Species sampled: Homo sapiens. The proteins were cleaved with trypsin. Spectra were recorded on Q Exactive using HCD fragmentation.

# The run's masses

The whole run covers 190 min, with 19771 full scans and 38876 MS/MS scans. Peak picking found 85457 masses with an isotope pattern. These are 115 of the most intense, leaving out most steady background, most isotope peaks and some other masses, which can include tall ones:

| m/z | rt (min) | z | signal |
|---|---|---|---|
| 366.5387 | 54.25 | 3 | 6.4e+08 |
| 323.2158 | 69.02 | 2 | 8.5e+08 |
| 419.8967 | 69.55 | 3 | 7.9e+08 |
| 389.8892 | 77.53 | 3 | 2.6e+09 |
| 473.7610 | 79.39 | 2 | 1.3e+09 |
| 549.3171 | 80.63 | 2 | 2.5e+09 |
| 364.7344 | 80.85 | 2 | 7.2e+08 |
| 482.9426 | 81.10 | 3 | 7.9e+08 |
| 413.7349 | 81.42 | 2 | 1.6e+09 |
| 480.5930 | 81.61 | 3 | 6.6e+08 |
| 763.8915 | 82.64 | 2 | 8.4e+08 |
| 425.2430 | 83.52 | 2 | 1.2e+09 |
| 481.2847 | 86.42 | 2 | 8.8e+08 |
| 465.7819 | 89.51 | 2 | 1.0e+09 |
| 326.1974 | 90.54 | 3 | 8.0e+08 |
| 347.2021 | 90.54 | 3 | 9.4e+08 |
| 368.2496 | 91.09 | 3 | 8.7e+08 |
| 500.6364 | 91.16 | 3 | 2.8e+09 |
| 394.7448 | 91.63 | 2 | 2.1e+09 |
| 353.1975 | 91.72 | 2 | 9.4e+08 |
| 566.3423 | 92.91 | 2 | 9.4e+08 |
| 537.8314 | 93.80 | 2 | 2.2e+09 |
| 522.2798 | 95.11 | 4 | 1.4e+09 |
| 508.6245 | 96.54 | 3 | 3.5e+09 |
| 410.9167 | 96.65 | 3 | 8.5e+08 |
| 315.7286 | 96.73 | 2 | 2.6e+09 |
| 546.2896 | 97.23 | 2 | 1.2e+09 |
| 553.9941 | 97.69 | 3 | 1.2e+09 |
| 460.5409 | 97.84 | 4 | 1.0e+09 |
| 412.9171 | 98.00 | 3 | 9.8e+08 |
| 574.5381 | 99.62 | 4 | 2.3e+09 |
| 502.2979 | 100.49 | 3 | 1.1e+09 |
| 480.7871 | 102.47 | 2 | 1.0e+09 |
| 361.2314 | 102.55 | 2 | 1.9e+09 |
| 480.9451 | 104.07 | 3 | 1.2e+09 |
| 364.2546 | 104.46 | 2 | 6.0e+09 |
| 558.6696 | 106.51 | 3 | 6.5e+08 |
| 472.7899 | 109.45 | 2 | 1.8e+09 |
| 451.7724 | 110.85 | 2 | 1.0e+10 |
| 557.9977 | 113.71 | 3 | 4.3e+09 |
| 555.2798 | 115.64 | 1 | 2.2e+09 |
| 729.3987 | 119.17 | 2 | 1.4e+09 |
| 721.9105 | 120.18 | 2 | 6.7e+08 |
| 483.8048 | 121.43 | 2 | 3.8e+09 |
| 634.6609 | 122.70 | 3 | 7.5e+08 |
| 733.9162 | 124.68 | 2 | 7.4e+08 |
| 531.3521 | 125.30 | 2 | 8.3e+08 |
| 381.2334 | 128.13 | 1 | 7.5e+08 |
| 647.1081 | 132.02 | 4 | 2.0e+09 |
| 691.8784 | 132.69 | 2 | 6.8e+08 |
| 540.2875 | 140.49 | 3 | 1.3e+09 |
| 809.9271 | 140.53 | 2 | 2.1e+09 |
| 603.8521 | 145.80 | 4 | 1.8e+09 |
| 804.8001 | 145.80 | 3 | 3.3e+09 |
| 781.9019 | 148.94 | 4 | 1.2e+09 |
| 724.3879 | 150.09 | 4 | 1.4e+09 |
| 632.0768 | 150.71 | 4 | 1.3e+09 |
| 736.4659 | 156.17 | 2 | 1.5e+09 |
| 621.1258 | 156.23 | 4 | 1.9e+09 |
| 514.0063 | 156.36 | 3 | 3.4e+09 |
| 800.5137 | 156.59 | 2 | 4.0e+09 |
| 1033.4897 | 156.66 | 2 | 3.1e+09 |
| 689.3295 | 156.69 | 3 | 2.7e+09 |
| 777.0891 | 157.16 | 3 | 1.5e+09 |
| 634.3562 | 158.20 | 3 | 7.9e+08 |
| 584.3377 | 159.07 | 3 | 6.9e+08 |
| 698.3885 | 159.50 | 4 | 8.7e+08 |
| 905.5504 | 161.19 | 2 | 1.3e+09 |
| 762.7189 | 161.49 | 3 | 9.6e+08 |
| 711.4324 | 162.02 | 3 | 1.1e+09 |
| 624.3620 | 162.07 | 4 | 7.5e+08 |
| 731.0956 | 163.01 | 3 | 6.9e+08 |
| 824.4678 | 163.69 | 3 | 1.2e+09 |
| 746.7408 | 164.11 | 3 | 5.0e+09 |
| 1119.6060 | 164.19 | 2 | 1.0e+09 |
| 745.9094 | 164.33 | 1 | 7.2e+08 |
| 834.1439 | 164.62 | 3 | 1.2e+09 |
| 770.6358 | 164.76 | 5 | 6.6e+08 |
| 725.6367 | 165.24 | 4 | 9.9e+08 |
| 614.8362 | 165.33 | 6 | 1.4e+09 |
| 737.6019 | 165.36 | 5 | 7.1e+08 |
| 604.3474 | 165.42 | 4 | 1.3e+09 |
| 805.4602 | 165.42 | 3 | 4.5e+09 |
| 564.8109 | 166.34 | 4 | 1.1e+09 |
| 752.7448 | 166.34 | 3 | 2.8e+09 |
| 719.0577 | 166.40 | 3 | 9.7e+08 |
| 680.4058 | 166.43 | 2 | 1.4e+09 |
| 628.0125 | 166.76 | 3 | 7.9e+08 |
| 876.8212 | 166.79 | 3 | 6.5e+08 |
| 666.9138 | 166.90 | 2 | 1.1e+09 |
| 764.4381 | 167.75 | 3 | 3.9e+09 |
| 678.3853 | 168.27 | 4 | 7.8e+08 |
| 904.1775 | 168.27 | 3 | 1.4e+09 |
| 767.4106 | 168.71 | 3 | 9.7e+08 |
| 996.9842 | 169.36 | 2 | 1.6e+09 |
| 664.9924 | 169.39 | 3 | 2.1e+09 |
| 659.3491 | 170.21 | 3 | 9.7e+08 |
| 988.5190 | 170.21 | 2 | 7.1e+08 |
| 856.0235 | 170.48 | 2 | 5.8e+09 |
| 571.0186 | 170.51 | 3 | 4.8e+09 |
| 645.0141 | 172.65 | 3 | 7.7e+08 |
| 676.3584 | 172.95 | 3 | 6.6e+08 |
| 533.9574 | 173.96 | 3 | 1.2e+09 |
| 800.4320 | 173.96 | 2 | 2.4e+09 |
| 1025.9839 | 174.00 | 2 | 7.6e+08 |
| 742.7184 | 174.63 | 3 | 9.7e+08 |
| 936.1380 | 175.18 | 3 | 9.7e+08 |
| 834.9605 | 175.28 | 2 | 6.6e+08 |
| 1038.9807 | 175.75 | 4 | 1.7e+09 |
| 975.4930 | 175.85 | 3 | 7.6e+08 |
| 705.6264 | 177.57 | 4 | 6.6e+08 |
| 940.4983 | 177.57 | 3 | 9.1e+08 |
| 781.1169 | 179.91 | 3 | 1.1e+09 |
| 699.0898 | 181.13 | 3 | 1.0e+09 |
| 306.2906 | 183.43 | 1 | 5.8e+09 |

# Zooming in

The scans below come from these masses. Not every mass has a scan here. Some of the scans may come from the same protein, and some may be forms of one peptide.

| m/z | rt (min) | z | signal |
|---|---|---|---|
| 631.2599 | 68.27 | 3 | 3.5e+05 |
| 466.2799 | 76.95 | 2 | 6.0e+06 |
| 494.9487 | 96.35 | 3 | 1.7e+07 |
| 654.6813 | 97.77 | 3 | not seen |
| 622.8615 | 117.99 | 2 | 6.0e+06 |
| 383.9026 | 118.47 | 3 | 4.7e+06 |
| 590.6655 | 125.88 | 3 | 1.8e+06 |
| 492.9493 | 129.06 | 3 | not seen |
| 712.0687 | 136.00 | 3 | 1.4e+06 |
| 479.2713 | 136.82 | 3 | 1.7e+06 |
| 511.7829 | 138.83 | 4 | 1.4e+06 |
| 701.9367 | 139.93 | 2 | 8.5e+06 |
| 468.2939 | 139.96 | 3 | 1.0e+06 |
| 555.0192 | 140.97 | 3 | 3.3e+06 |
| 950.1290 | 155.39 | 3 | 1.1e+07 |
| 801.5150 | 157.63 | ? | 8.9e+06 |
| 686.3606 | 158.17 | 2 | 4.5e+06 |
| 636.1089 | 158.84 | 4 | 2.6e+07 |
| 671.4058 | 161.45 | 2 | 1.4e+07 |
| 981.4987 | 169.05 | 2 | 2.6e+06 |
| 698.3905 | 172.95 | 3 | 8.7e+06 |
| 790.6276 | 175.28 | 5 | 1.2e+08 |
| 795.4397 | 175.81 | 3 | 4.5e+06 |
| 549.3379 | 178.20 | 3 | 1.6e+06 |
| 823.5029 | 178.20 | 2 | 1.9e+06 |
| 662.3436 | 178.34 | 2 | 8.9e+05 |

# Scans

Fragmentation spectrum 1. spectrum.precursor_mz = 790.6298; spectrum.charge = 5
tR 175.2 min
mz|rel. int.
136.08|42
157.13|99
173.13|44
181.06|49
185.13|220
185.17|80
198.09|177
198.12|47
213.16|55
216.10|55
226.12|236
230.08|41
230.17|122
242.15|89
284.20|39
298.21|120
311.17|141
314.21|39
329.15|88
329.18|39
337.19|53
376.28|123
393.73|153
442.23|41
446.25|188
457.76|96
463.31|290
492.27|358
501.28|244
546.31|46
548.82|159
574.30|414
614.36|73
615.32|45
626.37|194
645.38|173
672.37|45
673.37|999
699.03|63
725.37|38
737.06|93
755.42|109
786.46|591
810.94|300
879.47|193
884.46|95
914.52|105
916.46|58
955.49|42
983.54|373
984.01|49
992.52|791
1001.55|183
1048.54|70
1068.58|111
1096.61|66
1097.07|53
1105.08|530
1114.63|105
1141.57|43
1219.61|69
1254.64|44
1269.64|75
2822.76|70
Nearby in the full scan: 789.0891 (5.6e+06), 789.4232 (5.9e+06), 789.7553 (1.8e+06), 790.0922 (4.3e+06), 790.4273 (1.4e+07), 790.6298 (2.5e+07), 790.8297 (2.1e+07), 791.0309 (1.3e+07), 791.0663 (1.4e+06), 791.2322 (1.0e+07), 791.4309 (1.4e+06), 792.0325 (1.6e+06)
Matched peaks: nothing assigned
Best hit: no peptide assigned

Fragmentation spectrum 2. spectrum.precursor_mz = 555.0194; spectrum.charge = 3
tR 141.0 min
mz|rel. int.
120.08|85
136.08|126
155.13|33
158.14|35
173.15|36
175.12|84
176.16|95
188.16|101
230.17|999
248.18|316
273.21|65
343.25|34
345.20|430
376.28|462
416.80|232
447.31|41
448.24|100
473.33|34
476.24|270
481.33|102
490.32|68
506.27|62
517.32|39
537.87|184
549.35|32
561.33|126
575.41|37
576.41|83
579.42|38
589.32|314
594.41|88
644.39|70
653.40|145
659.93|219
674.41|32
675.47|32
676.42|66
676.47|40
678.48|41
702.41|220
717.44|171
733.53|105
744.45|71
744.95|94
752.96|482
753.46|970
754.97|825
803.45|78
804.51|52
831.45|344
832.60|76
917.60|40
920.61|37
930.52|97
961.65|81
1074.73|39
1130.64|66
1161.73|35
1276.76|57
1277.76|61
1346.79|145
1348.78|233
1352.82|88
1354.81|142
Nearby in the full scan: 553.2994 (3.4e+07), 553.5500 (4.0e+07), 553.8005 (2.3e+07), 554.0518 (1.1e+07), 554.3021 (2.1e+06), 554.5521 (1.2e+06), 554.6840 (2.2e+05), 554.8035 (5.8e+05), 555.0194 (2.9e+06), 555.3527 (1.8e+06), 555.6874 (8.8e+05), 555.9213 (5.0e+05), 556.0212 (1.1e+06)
Matched peaks: 230.17 tag ion; 376.28 y(1); 345.20 b(1); 831.45 b(5); 589.32 b(3); 476.24 b(2); 416.80 y(3) 2+; 702.41 b(4); 659.93 y(7) 2+; 537.87 y(5) 2+; 561.33 a(3); 733.53 y(2); 481.33 y(4) 2+; 448.24 a(2); 930.52 b(6); 594.41 y(6) 2+; 961.65 y(4); 803.45 a(5); 832.60 y(3); 644.39 b(7) 2+; 1074.73 y(5); 674.41 a(4); 549.35 parent-NH3 3+
Best hit: [TMT6plex]-DMLLEVK[TMT6plex]K[TMT6plex] - 0.99

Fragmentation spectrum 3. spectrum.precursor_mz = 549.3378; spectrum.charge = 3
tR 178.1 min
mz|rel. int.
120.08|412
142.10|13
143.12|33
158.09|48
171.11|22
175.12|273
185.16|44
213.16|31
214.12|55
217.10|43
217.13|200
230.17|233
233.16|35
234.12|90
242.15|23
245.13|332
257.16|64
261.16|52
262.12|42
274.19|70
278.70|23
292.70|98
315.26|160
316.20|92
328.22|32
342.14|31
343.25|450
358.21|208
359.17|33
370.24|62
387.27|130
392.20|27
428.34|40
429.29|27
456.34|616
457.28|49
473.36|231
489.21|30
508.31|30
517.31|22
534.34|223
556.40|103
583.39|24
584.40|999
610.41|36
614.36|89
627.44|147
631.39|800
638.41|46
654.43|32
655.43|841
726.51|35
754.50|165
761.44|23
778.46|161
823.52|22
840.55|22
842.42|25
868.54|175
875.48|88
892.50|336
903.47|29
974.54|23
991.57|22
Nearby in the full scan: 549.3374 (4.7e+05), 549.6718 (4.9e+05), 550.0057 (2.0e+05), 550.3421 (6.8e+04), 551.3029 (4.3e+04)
Matched peaks: 584.40 b(3); 655.43 b(4); 631.39 y(5); 456.34 b(2); 343.25 b(1); 120.08 immonium F; 892.50 y(7); 245.13 internal-FP; 175.12 y(1); 230.17 tag ion; 534.34 y(4); 358.21 internal-PFL; 217.13 internal-FP-CO; 868.54 b(6); 754.50 b(5); 778.46 y(6); 315.26 a(1); 627.44 a(4); 387.27 y(3); 556.40 a(3); 316.20 y(5) 2+; 234.12 internal-NF-CO; 614.36 y(5)-NH3; 875.48 y(7)-NH3; 274.19 y(2); 257.16 y(2)-NH3; 370.24 y(3)-NH3; 214.12 internal-VN; 261.16 internal-FL; 457.28 internal-PFLV; 158.09 y(1)-NH3; 638.41 b(4)-NH3; 185.16 internal-LV-CO; 262.12 internal-NF; 428.34 a(2); 233.16 internal-FL-CO; 726.51 a(5); 359.17 internal-NFP; 143.12 internal-AV-CO; 213.16 internal-LV; 392.20 internal-FPF; 242.15 internal-LQ; 761.44 y(6)-NH3; 974.54 y(8)-NH3; 171.11 internal-AV; 517.31 y(4)-NH3; 991.57 y(8); 840.55 a(6)
Best hit: [TMT6plex]-ILQAVNFPFLVR - 0.99

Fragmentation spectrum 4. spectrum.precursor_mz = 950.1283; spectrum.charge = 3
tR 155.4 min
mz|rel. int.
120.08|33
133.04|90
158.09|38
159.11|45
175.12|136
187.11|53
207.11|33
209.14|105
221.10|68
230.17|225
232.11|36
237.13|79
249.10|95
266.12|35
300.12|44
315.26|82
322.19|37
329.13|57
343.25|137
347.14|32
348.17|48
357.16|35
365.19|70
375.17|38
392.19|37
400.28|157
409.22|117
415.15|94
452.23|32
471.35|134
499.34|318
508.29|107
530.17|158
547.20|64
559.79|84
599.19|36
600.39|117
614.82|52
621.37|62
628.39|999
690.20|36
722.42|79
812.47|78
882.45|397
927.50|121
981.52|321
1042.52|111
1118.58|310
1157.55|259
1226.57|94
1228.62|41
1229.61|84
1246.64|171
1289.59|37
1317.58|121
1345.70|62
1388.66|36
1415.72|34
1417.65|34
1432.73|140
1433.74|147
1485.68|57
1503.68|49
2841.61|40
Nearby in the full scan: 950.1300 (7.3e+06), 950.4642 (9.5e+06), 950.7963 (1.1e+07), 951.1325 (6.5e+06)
Matched peaks: 628.39 b(4); 882.45 y(7); 981.52 y(8); 499.34 b(3); 1118.58 y(9); 1157.55 b(9); 230.17 tag ion; 1246.64 y(10); 530.17 internal-PSDDD; 400.28 b(2); 1433.74 y(12) iso1; 1432.73 y(12); 343.25 b(1); 175.12 y(1); 471.35 a(3); 927.50 b(7); 1317.58 b(10); 600.39 a(4); 409.22 y(3); 1042.52 b(8); 508.29 y(4); 209.14 internal-HV-CO; 415.15 internal-PSDD; 133.04 immonium C(cam); 559.79 y(9) 2+; 1229.61 y(10)-NH3; 315.26 a(1); 722.42 y(6); 237.13 internal-HV; 812.47 b(6); 365.19 internal-VQH; 621.37 y(5); 1345.70 y(11); 1485.68 b(12)-H2O; 329.13 internal-C[Carbamidomethyl]VS-H2O; 187.11 internal-VS; 614.82 y(10)-H2O 2+; 1503.68 b(12); 159.11 internal-VS-CO; 300.12 internal-PSD; 1228.62 y(10)-H2O; 158.09 y(1)-NH3; 375.17 internal-C[Carbamidomethyl]TI; 322.19 y(2); 392.19 y(3)-NH3; 1289.59 a(10); 690.20 internal-PSDDDC[Carbamidomethyl]; 266.12 internal-QH; 357.16 internal-C[Carbamidomethyl]TI-H2O; 120.08 immonium F; 347.14 internal-C[Carbamidomethyl]VS; 452.23 internal-SVQH
Best hit: [TMT6plex]-LGVEPSDDDC[Carbamidomethyl]VSVQHVC[Carbamidomethyl]TIVSFR - 0.99

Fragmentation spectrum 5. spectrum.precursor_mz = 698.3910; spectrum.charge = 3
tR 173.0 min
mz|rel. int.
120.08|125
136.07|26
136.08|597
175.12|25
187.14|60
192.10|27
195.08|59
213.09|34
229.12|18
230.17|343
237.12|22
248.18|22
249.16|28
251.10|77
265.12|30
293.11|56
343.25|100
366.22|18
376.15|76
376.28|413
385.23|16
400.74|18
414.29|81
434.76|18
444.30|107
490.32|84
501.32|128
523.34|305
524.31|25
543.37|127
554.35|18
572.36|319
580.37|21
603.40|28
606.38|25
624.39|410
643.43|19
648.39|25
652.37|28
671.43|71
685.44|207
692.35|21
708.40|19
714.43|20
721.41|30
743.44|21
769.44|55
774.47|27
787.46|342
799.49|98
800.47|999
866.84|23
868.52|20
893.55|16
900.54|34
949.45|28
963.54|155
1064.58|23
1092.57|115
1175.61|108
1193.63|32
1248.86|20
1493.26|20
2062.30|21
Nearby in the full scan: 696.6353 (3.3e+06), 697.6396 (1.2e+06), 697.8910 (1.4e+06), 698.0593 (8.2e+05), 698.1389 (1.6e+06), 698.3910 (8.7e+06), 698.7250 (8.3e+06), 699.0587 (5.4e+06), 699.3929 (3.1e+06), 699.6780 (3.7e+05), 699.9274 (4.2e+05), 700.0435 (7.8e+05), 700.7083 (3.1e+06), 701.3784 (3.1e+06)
Matched peaks: 800.47 b(6); 136.08 immonium Y; 376.28 y(1); 624.39 y(3); 230.17 tag ion; 787.46 y(4); 572.36 b(4); 523.34 y(2); 685.44 b(5); 963.54 b(7); 501.32 b(3); 120.08 immonium F; 1092.57 b(8); 1175.61 b(9)-H2O; 343.25 b(1); 414.29 b(2); 293.11 internal-YE; 769.44 y(4)-H2O; 900.54 y(5); 1193.63 b(9); 265.12 internal-YT; 606.38 y(3)-H2O; 1064.58 a(8); 237.12 internal-YT-CO; 554.35 b(4)-H2O; 229.12 internal-LD; 385.23 y(4)-H2O 2+
Best hit: [TMT6plex]-LASALDYETLYTFK[TMT6plex] - 0.99

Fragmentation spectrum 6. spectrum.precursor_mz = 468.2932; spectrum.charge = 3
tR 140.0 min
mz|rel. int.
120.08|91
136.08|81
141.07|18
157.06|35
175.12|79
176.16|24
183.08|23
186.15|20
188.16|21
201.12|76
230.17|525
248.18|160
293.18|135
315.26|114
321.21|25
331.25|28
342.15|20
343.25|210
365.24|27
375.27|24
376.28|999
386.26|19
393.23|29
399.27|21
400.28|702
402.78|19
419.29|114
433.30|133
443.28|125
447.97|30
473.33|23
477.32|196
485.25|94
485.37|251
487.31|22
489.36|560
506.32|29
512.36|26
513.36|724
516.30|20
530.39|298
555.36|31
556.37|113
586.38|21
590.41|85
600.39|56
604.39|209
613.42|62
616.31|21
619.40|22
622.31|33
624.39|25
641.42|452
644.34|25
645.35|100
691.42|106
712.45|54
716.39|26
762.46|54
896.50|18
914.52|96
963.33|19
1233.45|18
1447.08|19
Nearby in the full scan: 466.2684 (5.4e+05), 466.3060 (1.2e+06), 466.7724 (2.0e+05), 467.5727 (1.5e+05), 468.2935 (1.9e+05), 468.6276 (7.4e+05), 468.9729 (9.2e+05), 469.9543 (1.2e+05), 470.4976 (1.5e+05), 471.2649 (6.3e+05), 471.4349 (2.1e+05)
Matched peaks: 376.28 y(1); 513.36 b(3); 400.28 b(2); 489.36 y(2); 230.17 tag ion; 641.42 b(4); 485.37 a(3); 343.25 b(1); 604.39 y(3); 315.26 a(1); 691.42 y(4); 914.52 b(7); 613.42 a(4); 762.46 y(5); 712.45 b(5); 624.39 b(4)-NH3; 586.38 y(3)-H2O; 896.50 b(7)-H2O
Best hit: [TMT6plex]-LGLQASDIK[TMT6plex] - 0.99

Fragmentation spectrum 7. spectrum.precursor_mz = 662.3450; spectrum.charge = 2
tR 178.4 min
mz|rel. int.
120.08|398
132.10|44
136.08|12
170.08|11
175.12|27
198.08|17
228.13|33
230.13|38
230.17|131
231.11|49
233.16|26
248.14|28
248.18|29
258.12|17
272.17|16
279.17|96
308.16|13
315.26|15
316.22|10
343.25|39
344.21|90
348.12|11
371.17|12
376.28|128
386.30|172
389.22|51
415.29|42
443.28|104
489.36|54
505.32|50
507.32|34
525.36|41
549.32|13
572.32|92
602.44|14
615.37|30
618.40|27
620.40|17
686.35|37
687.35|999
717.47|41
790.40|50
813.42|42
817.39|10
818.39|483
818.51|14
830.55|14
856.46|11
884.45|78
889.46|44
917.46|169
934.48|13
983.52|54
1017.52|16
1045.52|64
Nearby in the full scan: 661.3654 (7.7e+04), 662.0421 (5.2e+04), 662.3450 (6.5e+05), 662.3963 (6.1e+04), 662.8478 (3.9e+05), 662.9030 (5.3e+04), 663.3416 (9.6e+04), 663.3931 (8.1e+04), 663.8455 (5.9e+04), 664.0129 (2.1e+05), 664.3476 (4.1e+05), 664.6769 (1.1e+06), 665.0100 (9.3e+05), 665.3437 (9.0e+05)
Matched peaks: 687.35 b(4); 818.39 b(5); 120.08 immonium F; 917.46 b(6); 230.17 tag ion; 443.28 b(2); 279.17 y(2); 572.32 b(3); 344.21 b(1); 1045.52 b(7); 389.22 y(3)-H2O; 790.40 a(5); 889.46 a(6); 132.10 y(1); 415.29 a(2); 228.13 internal-VQ; 1017.52 a(7); 316.22 a(1)
Best hit: [TMT6plex]-NVEDMVQFI - 0.99

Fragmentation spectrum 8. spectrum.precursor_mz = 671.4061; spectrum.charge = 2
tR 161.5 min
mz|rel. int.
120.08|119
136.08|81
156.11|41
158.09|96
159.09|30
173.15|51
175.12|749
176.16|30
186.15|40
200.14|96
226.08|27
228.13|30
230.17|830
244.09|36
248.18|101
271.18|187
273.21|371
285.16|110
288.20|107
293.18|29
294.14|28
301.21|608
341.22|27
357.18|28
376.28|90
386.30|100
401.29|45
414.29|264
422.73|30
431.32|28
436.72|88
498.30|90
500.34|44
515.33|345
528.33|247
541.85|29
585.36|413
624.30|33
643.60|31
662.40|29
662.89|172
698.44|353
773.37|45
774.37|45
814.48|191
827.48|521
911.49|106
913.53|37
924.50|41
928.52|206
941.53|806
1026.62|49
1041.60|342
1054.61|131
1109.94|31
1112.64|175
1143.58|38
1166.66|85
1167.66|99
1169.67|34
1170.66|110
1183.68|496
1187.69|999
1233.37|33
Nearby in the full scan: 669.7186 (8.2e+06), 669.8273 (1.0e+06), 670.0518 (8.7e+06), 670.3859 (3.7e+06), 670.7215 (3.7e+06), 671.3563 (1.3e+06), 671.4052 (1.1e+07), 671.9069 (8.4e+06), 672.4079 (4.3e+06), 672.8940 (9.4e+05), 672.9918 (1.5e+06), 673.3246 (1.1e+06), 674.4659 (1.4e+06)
Matched peaks: 230.17 tag ion; 941.53 b(7); 175.12 y(1); 301.21 b(1); 827.48 b(6); 585.36 b(4); 273.21 a(1); 698.44 b(5); 515.33 y(4); 1041.60 y(9); 414.29 b(2); 528.33 b(3); 928.52 y(8); 814.48 y(7); 271.18 y(2)-NH3; 662.89 parent-NH3 2+; 1054.61 b(8); 285.16 internal-LNG; 288.20 y(2); 911.49 y(8)-NH3; 386.30 a(2); 158.09 y(1)-NH3; 200.14 internal-LN-CO; 498.30 y(4)-NH3; 1026.62 a(8); 401.29 y(3); 500.34 a(3); 924.50 b(7)-NH3; 913.53 a(7); 244.09 internal-EN; 228.13 internal-LN; 662.40 parent-H2O 2+; 357.18 internal-LEN; 341.22 internal-NIL; 226.08 internal-EN-H2O
Best hit: [TMT6plex]-ALNGLENILR - 0.99

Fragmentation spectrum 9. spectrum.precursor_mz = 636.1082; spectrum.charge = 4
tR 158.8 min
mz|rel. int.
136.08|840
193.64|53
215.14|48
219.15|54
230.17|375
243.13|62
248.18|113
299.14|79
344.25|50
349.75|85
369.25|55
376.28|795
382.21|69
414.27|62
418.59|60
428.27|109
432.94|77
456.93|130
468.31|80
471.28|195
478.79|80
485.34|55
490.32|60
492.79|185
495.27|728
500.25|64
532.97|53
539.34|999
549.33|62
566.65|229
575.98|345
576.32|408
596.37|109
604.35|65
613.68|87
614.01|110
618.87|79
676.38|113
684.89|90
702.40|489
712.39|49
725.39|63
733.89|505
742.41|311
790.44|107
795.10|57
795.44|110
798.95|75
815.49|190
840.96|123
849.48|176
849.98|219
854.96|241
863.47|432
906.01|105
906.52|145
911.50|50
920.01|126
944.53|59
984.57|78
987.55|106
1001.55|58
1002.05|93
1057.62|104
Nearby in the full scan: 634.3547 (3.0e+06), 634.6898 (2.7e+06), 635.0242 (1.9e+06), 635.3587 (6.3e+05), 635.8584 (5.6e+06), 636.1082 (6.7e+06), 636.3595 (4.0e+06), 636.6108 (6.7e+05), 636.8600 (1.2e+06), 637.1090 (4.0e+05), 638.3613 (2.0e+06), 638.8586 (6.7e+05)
Matched peaks: 539.34 y(2); 136.08 immonium Y; 376.28 y(1); 495.27 b(10) 3+; 733.89 b(10)-NH3 2+; 702.40 y(3); 863.47 b(12) 2+; 576.32 b(12) 3+ iso1; 230.17 tag ion; 575.98 b(12) 3+; 742.41 b(10) 2+; 854.96 b(12)-NH3 2+; 815.49 y(4); 492.79 b(6) 2+; 456.93 b(9) 3+; 920.01 b(13) 2+; 676.38 b(9)-NH3 2+; 614.01 b(13) 3+ iso1; 428.27 b(5) 2+; 596.37 b(3)-NH3; 790.44 b(11)-NH3 2+; 1057.62 y(6); 1002.05 b(14) 2+ iso1; 684.89 b(9) 2+; 613.68 b(13) 3+; 468.31 b(2)-NH3; 618.87 b(8)-NH3 2+; 984.57 b(6); 798.95 b(11) 2+; 500.25 internal-LRDD; 243.13 internal-LE; 549.33 b(7) 2+; 418.59 b(8) 3+; 944.53 y(5); 1001.55 b(14) 2+; 485.34 b(2); 532.97 b(11) 3+; 193.64 b(1) 2+; 911.50 b(13)-NH3 2+; 215.14 internal-LE-CO
Best hit: [TMT6plex]-RVQLEELRDDLELYYK[TMT6plex] picked at isotope +1 - 0.99

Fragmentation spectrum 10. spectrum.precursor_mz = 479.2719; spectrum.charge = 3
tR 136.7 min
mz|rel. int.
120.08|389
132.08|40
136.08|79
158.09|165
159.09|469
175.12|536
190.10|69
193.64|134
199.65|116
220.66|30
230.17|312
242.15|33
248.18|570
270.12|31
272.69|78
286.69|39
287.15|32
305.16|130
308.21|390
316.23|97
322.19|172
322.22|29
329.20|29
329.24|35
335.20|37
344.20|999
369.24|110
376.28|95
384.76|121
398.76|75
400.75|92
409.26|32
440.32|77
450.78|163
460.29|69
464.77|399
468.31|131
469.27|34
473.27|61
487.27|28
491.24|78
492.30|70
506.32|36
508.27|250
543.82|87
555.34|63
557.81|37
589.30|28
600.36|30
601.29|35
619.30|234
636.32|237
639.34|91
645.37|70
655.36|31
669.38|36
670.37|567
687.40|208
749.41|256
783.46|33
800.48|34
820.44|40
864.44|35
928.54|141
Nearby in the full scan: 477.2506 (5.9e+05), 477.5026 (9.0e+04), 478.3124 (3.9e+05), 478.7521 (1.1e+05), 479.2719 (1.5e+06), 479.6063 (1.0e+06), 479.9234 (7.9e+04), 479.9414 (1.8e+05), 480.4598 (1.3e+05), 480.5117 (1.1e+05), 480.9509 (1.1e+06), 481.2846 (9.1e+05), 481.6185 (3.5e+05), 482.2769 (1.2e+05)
Matched peaks: 344.20 b(4) 2+; 670.37 b(4)-NH3; 175.12 y(1); 159.09 immonium W; 464.77 b(6) 2+; 120.08 immonium F; 230.17 tag ion; 749.41 y(5); 508.27 y(3); 636.32 y(4); 619.30 y(4)-NH3; 687.40 b(4); 322.19 y(2); 158.09 y(1)-NH3; 928.54 b(6); 193.64 b(1) 2+; 468.31 b(2)-NH3; 305.16 y(2)-NH3; 400.75 b(5) 2+; 491.24 y(3)-NH3; 555.34 b(3)-NH3; 473.27 parent-H2O 3+; 286.69 b(3) 2+; 335.20 b(4)-H2O 2+; 557.81 b(7) 2+; 864.44 y(6); 800.48 b(5); 242.15 internal-IQ; 783.46 b(5)-NH3
Best hit: [TMT6plex]-RVSDIQWFR - 0.99

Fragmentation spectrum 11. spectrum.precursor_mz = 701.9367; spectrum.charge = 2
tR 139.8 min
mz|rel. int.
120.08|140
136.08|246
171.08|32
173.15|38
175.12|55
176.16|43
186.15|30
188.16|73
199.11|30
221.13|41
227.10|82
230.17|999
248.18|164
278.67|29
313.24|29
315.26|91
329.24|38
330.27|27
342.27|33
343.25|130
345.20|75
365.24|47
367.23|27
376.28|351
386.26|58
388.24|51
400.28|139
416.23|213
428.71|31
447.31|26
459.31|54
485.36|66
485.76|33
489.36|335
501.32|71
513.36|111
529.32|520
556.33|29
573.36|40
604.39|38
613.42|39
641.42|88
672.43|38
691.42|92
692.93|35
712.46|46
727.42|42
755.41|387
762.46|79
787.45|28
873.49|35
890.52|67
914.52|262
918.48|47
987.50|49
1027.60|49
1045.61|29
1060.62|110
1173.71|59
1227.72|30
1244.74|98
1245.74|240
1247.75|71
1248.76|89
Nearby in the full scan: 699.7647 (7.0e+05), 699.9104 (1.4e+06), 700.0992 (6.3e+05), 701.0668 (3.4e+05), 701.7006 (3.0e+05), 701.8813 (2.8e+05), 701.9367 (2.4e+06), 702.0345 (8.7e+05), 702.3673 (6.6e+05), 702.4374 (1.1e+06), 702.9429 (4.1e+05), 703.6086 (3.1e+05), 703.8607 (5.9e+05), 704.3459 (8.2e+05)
Same neutral mass as scan 6, in a different charge state and at about the same time. Recurring here: that scan's b(4), b(5), b(7), y(1), y(2), y(3), y(4) and y(5).
Matched peaks: 230.17 tag ion; 376.28 y(1); 489.36 y(2); 914.52 b(7); 400.28 b(2); 343.25 b(1); 513.36 b(3); 1060.62 y(8); 691.42 y(4); 315.26 a(1); 641.42 b(4); 762.46 y(5); 890.52 y(6); 485.36 a(3); 1027.60 b(8); 712.46 b(5); 613.42 a(4); 604.39 y(3); 692.93 parent-H2O 2+; 873.49 y(6)-NH3
Best hit: [TMT6plex]-LGLQASDIK[TMT6plex] - 0.99

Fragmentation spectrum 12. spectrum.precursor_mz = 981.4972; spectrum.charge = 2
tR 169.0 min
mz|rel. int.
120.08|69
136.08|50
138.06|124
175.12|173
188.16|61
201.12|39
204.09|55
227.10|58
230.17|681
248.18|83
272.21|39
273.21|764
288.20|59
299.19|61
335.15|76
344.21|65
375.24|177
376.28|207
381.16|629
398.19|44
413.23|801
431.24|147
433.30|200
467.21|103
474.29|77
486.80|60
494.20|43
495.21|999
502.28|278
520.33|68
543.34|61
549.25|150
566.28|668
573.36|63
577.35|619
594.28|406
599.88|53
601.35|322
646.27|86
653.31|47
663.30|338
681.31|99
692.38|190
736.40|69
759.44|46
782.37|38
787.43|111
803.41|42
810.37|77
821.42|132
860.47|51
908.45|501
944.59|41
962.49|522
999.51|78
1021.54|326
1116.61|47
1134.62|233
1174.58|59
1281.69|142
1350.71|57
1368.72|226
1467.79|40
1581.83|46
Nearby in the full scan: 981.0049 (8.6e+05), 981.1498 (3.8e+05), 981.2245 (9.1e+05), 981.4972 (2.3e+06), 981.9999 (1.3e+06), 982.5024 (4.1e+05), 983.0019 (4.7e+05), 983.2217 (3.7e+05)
Matched peaks: 495.21 b(2); 230.17 tag ion; 566.28 a(3); 381.16 b(1); 577.35 y(4); 908.45 y(7); 594.28 b(3); 663.30 b(4)-H2O; 1021.54 y(8); 1134.62 y(9); 1368.72 y(11); 376.28 y(1); 433.30 y(2); 692.38 y(5); 1281.69 y(10); 821.42 y(6); 467.21 a(2); 681.31 b(4); 810.37 b(5)-H2O; 120.08 immonium F; 520.33 y(3); 1350.71 y(11)-H2O; 653.31 a(4); 1116.61 y(9)-H2O; 1581.83 y(13); 803.41 y(6)-H2O; 1467.79 y(12); 201.12 internal-LS
Best hit: [TMT6plex]-C[Trioxidation]NVSFLLSEDGSGK[TMT6plex] - 0.90

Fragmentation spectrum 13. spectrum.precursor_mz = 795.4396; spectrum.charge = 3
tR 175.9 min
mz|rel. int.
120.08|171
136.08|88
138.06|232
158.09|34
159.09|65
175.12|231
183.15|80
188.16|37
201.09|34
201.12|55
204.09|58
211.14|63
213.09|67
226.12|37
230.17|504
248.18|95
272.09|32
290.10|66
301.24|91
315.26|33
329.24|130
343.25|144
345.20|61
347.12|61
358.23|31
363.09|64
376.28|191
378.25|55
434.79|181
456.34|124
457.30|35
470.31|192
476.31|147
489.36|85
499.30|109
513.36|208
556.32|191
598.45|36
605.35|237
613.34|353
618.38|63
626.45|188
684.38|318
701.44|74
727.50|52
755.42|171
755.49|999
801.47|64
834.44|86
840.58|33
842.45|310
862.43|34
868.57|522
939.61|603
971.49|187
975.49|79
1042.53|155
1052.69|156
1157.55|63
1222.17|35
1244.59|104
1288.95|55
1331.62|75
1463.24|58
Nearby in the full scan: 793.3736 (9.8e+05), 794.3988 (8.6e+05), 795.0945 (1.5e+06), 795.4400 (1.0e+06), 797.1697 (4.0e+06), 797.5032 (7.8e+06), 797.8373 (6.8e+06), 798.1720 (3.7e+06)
Matched peaks: 755.49 b(5); 939.61 b(7); 868.57 b(6); 230.17 tag ion; 613.34 y(7); 684.38 y(8); 842.45 y(10); 175.12 y(1); 513.36 b(3); 556.32 y(6); 626.45 b(4); 971.49 y(11); 755.42 y(9); 1052.69 b(8); 1042.53 y(12); 343.25 b(1); 456.34 b(2); 499.30 y(5); 1244.59 y(14); 1331.62 y(15); 290.10 internal-SSD; 1157.55 y(13); 201.12 internal-LS; 727.50 a(5); 226.12 internal-GPA; 598.45 a(4); 158.09 y(1)-NH3; 201.09 internal-AE; 315.26 a(1); 840.58 a(6); 272.09 internal-SSD-H2O
Best hit: [TMT6plex]-LLGLELALSSDAESAAGGPAGVR picked at isotope +1 - 0.99

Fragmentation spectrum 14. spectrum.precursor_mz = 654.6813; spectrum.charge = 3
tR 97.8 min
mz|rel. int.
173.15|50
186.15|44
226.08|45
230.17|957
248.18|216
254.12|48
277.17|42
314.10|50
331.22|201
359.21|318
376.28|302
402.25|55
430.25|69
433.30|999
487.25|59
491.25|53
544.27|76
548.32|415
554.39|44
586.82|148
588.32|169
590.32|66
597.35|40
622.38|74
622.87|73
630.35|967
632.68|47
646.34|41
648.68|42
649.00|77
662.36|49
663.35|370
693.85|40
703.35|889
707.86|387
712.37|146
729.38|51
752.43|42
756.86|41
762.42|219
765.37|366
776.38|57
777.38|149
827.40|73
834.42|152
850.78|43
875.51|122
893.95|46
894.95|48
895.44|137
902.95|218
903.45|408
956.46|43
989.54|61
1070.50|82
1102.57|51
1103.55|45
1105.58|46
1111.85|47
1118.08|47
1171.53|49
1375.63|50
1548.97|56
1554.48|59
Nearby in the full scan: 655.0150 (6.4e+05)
Matched peaks: 433.30 y(2); 630.35 y(9) 2+; 230.17 tag ion; 703.35 b(5); 548.32 y(3); 707.86 b(11) 2+; 663.35 y(4); 765.37 b(12) 2+; 359.21 b(1); 376.28 y(1); 762.42 y(5); 331.22 a(1); 588.32 b(4); 875.51 y(6); 1070.50 b(8)-NH3; 649.00 parent-NH3 3+; 544.27 b(8) 2+; 430.25 b(2); 989.54 y(7); 487.25 b(7) 2+; 402.25 a(2); 729.38 y(11)-H2O 2+; 956.46 b(7)-NH3; 648.68 parent-H2O 3+; 756.86 b(12)-NH3 2+
Best hit: [TMT6plex]-EAGTDNRNIVDDGK[TMT6plex] - 0.99

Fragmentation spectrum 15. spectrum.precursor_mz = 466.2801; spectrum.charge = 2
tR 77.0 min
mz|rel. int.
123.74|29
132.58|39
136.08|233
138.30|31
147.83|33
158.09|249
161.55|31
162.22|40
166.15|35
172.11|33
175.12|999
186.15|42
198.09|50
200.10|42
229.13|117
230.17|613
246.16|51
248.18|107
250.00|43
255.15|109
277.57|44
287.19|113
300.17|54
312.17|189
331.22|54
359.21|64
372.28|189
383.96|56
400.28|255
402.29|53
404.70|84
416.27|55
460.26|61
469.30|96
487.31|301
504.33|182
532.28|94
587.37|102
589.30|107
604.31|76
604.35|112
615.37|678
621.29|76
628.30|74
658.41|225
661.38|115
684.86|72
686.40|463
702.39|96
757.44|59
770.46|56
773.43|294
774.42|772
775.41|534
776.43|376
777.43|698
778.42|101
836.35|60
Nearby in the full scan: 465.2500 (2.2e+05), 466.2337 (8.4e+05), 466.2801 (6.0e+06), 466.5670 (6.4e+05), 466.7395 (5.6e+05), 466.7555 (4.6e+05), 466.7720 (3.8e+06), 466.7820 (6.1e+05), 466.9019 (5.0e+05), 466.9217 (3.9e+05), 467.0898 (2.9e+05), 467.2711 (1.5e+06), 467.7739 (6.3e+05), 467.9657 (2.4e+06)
Matched peaks: 175.12 y(1); 615.37 b(4); 230.17 tag ion; 686.40 b(5); 487.31 b(3); 400.28 b(2); 158.09 y(1)-NH3; 658.41 a(5); 372.28 a(2); 229.13 y(2)-NH3; 287.19 b(1); 587.37 a(4); 469.30 b(3)-H2O; 532.28 y(5); 757.44 b(6); 300.17 y(3)-NH3; 246.16 y(2)
Best hit: [TMT6plex]-GISQAAR - 0.98

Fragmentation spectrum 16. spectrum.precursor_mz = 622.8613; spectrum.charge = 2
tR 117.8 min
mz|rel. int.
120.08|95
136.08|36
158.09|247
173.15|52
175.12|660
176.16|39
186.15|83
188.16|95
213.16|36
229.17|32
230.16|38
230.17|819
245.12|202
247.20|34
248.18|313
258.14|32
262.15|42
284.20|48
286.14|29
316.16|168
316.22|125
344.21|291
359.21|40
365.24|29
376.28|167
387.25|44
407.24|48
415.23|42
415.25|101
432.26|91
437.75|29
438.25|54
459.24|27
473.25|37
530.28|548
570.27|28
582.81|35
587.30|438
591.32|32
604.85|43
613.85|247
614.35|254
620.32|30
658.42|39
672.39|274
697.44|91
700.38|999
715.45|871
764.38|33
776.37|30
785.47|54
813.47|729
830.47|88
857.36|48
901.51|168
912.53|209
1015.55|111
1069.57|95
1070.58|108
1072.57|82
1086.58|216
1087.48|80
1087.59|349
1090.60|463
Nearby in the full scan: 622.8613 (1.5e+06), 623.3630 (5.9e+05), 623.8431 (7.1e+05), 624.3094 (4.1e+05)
Matched peaks: 700.38 b(5); 715.45 y(7); 230.17 tag ion; 813.47 b(6); 175.12 y(1); 530.28 b(3); 587.30 b(4); 344.21 b(1); 672.39 a(5); 614.35 parent-NH3 2+; 158.09 y(1)-NH3; 613.85 parent-H2O 2+; 912.53 b(7); 245.12 y(2)-NH3; 901.51 y(9); 316.16 y(3)-NH3; 316.22 a(1); 415.25 b(2); 432.26 y(4); 697.44 y(7)-H2O; 830.47 y(8); 785.47 a(6); 284.20 internal-GLI; 387.25 a(2); 262.15 y(2); 415.23 y(4)-NH3; 658.42 y(6); 213.16 internal-IV; 258.14 internal-VAS; 286.14 internal-DGL; 570.27 b(4)-NH3
Best hit: [TMT6plex]-NADGLIVASR - 0.99

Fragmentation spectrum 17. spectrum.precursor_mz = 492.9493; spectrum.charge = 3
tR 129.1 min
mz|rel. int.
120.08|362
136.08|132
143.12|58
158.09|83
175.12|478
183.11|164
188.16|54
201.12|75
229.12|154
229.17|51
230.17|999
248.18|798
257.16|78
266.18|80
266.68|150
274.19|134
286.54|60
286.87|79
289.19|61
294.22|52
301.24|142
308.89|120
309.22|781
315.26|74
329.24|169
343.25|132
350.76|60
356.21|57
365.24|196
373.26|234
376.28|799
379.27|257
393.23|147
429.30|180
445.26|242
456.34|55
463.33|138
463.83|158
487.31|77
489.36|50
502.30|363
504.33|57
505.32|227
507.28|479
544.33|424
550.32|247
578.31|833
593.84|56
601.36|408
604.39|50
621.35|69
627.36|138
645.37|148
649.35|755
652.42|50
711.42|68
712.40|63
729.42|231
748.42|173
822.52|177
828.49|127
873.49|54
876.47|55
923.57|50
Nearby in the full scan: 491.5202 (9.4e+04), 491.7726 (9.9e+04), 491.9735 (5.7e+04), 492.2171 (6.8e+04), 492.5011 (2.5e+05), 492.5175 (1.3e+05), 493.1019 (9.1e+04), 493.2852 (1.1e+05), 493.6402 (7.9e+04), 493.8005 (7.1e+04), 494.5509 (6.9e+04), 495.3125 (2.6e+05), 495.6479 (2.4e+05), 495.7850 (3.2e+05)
Matched peaks: 230.17 tag ion; 578.31 b(3); 649.35 b(4); 507.28 b(2); 175.12 y(1); 601.36 y(5); 502.30 y(4); 550.32 a(3); 373.26 y(3); 729.42 y(6); 365.24 a(1); 748.42 b(5); 393.23 b(1); 274.19 y(2); 136.08 immonium Y; 828.49 y(7); 158.09 y(1)-NH3; 257.16 y(2)-NH3; 621.35 a(4); 711.42 y(6)-H2O; 712.40 y(6)-NH3; 356.21 y(6)-H2O 2+; 876.47 b(6)
Best hit: [TMT6plex]-YNAAVQVEVVR - 0.99

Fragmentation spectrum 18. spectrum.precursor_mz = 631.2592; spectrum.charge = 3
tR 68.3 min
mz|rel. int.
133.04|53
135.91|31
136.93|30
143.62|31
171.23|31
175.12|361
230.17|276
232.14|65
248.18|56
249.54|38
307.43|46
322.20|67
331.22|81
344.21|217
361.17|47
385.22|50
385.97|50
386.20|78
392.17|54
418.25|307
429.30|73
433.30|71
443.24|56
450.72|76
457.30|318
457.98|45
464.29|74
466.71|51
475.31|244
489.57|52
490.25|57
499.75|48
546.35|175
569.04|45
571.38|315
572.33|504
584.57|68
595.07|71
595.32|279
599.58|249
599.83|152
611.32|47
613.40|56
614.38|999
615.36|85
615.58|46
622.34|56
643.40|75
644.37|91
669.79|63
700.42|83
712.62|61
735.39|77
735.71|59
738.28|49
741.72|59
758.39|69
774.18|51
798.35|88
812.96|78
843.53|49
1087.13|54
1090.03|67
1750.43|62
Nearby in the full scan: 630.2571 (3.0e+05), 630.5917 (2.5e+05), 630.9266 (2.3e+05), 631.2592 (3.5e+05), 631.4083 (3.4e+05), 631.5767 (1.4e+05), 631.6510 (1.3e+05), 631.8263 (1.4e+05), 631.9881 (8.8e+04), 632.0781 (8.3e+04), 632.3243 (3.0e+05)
Matched peaks: 572.33 b(4); 175.12 y(1); 418.25 b(2); 230.17 tag ion; 331.22 b(1); 758.39 b(6); 232.14 y(2); 392.17 y(3); 133.04 immonium C(cam)
Best hit: [TMT6plex]-TSPGADGC[Carbamidomethyl]DTM[Oxidation]C[Carbamidomethyl]C[Carbamidomethyl]GR picked at isotope +2 - 0.90

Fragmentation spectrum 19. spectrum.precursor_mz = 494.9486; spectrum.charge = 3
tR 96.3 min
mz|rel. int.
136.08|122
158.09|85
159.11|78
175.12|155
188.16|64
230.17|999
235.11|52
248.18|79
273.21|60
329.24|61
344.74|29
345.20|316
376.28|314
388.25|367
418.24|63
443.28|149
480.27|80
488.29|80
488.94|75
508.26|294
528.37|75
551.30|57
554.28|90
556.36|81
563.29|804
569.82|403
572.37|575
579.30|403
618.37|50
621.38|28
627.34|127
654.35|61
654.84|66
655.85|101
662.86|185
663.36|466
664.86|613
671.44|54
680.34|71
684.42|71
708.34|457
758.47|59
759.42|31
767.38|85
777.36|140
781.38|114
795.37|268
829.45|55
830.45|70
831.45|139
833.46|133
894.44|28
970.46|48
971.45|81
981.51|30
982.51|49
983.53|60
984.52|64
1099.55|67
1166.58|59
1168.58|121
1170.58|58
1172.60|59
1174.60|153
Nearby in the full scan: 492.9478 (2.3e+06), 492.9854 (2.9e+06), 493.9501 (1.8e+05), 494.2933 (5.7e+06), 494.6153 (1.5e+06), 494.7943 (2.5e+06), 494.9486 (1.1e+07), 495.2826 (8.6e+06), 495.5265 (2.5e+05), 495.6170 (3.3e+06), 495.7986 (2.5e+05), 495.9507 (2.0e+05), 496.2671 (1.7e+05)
Matched peaks: 230.17 tag ion; 572.37 y(3)-NH3; 708.34 b(4); 569.82 y(8) 2+; 579.30 b(3); 388.25 y(5) 2+; 345.20 b(1); 376.28 y(1); 508.26 b(2); 795.37 b(5); 777.36 b(5)-H2O; 136.08 immonium Y; 554.28 b(8) 2+; 767.38 a(5); 488.29 y(7) 2+; 480.27 a(2); 488.94 parent-H2O 3+; 680.34 a(4); 758.47 y(5)-NH3; 551.30 a(3); 671.44 y(4)-NH3; 235.11 internal-YA; 344.74 y(4) 2+; 894.44 b(6)
Best hit: [TMT6plex]-DYAESVGRK[TMT6plex] - 0.99

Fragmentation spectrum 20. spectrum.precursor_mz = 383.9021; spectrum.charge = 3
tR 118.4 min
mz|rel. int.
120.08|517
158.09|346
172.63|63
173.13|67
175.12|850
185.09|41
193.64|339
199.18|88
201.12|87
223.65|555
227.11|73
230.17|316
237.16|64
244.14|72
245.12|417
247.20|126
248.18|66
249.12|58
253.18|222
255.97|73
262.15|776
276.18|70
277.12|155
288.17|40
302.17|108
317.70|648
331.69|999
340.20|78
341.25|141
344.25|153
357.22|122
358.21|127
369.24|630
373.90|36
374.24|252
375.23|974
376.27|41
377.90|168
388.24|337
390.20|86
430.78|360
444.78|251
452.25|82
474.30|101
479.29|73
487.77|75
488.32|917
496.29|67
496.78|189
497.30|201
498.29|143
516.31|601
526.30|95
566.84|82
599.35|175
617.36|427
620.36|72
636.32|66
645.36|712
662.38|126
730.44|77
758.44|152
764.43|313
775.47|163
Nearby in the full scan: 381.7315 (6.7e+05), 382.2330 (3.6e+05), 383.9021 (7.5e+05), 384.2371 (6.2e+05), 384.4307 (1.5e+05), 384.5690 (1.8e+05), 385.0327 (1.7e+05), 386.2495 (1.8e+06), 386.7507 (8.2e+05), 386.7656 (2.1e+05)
Matched peaks: 331.69 b(3) 2+; 375.23 y(3); 488.32 y(4); 175.12 y(1); 262.15 y(2); 645.36 b(3)-NH3; 516.31 b(2)-NH3; 120.08 immonium F; 617.36 y(5); 245.12 y(2)-NH3; 158.09 y(1)-NH3; 193.64 b(1) 2+; 388.24 b(4) 2+; 230.17 tag ion; 764.43 y(6); 444.78 b(5) 2+; 599.35 y(5)-H2O; 377.90 parent-H2O 3+; 775.47 b(4); 277.12 internal-FE; 758.44 b(4)-NH3; 358.21 y(3)-NH3; 662.38 b(3); 357.22 y(3)-H2O; 201.12 internal-LS; 390.20 internal-FEL; 479.29 b(6)-H2O 2+; 244.14 y(2)-H2O; 173.13 internal-LS-CO; 249.12 internal-FE-CO
Best hit: [TMT6plex]-RFELLSR - 0.99

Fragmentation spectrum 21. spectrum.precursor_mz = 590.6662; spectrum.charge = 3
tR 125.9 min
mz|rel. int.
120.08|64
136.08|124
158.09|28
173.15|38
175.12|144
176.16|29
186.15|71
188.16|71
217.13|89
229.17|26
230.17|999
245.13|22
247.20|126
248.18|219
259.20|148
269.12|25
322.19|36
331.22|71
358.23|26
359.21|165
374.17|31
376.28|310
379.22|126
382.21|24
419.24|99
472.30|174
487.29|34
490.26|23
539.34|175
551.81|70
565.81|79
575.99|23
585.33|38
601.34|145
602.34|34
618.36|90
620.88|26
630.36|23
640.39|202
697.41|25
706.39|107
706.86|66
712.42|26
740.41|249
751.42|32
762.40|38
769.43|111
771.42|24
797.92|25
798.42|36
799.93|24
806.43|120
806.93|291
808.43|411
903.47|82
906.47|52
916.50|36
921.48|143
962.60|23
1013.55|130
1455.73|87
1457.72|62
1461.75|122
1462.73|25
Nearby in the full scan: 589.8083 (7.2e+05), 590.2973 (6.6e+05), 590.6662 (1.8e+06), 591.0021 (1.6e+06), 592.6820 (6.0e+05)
Matched peaks: 230.17 tag ion; 376.28 y(1); 740.41 b(4)-NH3; 640.39 y(3); 539.34 y(2); 472.30 b(2); 359.21 b(1); 601.34 b(3); 1013.55 y(6); 379.22 b(4) 2+; 136.08 immonium Y; 769.43 y(4); 706.39 y(9) 2+; 419.24 b(5)-NH3 2+; 565.81 b(7) 2+; 331.22 a(1); 120.08 immonium F; 585.33 y(7) 2+; 916.50 y(5); 751.42 y(4)-H2O; 374.17 internal-PFE
Best hit: [TMT6plex]-EIERPFETYK[TMT6plex] - 0.99

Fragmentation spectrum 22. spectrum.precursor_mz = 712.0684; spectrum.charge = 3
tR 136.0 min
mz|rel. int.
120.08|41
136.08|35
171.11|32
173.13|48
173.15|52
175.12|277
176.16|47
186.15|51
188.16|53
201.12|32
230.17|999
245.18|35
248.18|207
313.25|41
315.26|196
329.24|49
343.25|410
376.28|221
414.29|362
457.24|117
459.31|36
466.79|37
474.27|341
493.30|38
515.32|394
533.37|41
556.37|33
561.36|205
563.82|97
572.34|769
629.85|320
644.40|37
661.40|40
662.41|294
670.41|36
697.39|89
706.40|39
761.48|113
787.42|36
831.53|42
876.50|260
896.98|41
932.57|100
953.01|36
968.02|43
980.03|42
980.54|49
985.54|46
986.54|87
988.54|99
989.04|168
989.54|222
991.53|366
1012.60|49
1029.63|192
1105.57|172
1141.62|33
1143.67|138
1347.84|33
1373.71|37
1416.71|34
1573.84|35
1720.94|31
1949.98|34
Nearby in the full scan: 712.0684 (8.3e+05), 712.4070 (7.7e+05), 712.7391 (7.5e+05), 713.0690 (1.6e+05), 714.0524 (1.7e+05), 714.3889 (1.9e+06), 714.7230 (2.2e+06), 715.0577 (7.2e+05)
Matched peaks: 230.17 tag ion; 572.34 y(8) 2+; 343.25 b(1); 515.32 y(7) 2+; 991.53 b(7); 414.29 b(2); 474.27 y(4); 629.85 y(9) 2+; 662.41 b(4); 175.12 y(1); 876.50 b(6); 561.36 b(3); 315.26 a(1); 1029.63 y(7); 1105.57 b(8); 1143.67 y(8); 457.24 y(4)-NH3; 761.48 b(5); 932.57 y(6); 563.82 y(8)-NH3 2+; 980.54 b(14) 2+; 1012.60 y(7)-NH3; 173.13 internal-TV-CO; 831.53 y(5); 120.08 immonium F; 533.37 a(3); 706.40 parent-NH3 3+; 466.79 y(6) 2+; 1373.71 y(10); 644.40 b(4)-H2O; 670.41 internal-NPTK[TMT6plex]; 787.42 y(12) 2+; 459.31 internal-TK[TMT6plex]; 1573.84 y(12); 556.37 internal-PTK[TMT6plex]; 201.12 internal-TV
Best hit: [TMT6plex]-LAFTVDDNPTK[TMT6plex]PTTR - 0.99

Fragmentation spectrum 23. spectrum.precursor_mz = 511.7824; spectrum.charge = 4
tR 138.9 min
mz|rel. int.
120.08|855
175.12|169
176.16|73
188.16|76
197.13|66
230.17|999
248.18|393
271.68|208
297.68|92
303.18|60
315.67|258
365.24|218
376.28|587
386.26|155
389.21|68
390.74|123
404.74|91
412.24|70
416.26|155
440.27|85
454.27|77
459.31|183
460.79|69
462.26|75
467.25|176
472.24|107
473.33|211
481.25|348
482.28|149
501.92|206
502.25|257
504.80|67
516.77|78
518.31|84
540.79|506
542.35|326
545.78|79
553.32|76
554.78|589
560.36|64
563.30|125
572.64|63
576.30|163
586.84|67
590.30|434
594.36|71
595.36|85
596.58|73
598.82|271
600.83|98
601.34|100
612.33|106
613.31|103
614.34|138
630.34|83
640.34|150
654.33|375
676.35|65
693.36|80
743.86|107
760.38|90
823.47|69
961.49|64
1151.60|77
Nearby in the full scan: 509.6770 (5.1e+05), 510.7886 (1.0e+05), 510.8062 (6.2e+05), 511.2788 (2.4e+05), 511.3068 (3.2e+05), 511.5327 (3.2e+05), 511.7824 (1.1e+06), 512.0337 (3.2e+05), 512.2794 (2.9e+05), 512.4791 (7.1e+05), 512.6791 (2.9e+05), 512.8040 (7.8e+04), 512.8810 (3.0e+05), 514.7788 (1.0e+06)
Matched peaks: 230.17 tag ion; 120.08 immonium F; 554.78 b(7) 2+; 376.28 y(1); 590.30 b(8) 2+; 654.33 b(9) 2+; 481.25 b(6) 2+; 315.67 b(3) 2+; 459.31 y(2)-CH4SO; 472.24 b(6)-H2O 2+; 612.33 b(3)-H2O; 613.31 b(3)-NH3; 760.38 b(4)-NH3; 630.34 b(3); 545.78 b(7)-H2O 2+; 389.21 b(4) 2+; 560.36 y(3)-CH4SO; 961.49 b(6)
Best hit: [TMT6plex]-ERDFPSFAQLTM[Oxidation]K[TMT6plex] - 0.90

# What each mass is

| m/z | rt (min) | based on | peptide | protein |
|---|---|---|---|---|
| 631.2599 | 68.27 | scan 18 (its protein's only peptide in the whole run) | [TMT6plex]-TSPGADGC[Carbamidomethyl]DTM[Oxidation]C[Carbamidomethyl]C[Carbamidomethyl]GR picked at isotope +2 | WNT7B (rests on one peptide) |
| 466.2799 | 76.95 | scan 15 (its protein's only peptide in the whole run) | [TMT6plex]-GISQAAR | DAGLB (rests on one peptide) |
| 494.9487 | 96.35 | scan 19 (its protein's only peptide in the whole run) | [TMT6plex]-DYAESVGRK[TMT6plex] | NCOA5 (rests on one peptide) |
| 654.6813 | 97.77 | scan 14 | [TMT6plex]-EAGTDNRNIVDDGK[TMT6plex] | TRMT6 |
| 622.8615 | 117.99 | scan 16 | [TMT6plex]-NADGLIVASR | TRMT6 |
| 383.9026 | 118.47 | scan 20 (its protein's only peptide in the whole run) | [TMT6plex]-RFELLSR | EHBP1L1 (rests on one peptide) |
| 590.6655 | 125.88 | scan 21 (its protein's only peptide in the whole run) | [TMT6plex]-EIERPFETYK[TMT6plex] | MKI67 (rests on one peptide) |
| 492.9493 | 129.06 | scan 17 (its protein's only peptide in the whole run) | [TMT6plex]-YNAAVQVEVVR | WNT7B (rests on one peptide) |
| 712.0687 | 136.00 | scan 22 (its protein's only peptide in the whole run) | [TMT6plex]-LAFTVDDNPTK[TMT6plex]PTTR | WWOX (rests on one peptide) |
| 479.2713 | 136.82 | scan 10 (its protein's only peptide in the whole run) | [TMT6plex]-RVSDIQWFR | PMVK (rests on one peptide) |
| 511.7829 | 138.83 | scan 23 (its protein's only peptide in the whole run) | [TMT6plex]-ERDFPSFAQLTM[Oxidation]K[TMT6plex] | MVD (rests on one peptide) |
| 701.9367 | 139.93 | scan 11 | [TMT6plex]-LGLQASDIK[TMT6plex] | COG2 |
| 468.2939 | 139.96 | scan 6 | [TMT6plex]-LGLQASDIK[TMT6plex] | COG2 |
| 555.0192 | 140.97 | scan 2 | [TMT6plex]-DMLLEVK[TMT6plex]K[TMT6plex] | HK1 |
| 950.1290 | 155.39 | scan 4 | [TMT6plex]-LGVEPSDDDC[Carbamidomethyl]VSVQHVC[Carbamidomethyl]TIVSFR | HK1 |
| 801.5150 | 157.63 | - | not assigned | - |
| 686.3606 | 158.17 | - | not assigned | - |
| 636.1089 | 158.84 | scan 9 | [TMT6plex]-RVQLEELRDDLELYYK[TMT6plex] picked at isotope +1 | COG2 |
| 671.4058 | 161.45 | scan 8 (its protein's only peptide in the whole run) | [TMT6plex]-ALNGLENILR | KPNA1 (or a close relative) (rests on one peptide) |
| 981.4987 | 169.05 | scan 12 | [TMT6plex]-C[Trioxidation]NVSFLLSEDGSGK[TMT6plex] | HK1 |
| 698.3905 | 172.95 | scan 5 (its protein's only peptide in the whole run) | [TMT6plex]-LASALDYETLYTFK[TMT6plex] | CDHR2 (rests on one peptide) |
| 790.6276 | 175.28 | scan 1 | not assigned | - |
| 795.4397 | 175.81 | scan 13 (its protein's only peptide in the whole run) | [TMT6plex]-LLGLELALSSDAESAAGGPAGVR picked at isotope +1 | MTCL2 (rests on one peptide) |
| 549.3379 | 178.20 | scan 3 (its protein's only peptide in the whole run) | [TMT6plex]-ILQAVNFPFLVR | PRKACB (rests on one peptide) |
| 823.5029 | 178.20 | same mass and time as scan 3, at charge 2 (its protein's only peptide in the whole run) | [TMT6plex]-ILQAVNFPFLVR | PRKACB (rests on one peptide) |
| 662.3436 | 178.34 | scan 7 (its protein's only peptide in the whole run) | [TMT6plex]-NVEDMVQFI | TMX3 (rests on one peptide) |

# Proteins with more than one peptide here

- Scans 2, 4 and 12: 3 peptides of Hexokinase-1 (HK1, P19367). These scans cover residues 359-381, 482-489 and 886-899 of its 917 residues.
- Scans 6, 9 and 11: 2 peptides of Conserved oligomeric Golgi complex subunit 2 (COG2, Q14746). These scans cover residues 39-54 and 709-717 of its 738 residues.
- Scans 14 and 16: 2 peptides of tRNA (adenine(58)-N(1))-methyltransferase non-catalytic subunit TRM6 (TRMT6, Q9UJA5). These scans cover residues 89-102 and 368-377 of its 497 residues.
- Scans 17 and 18: 2 peptides of Protein Wnt-7b (WNT7B, P56706). These scans cover residues 232-242 and 297-311 of its 349 residues.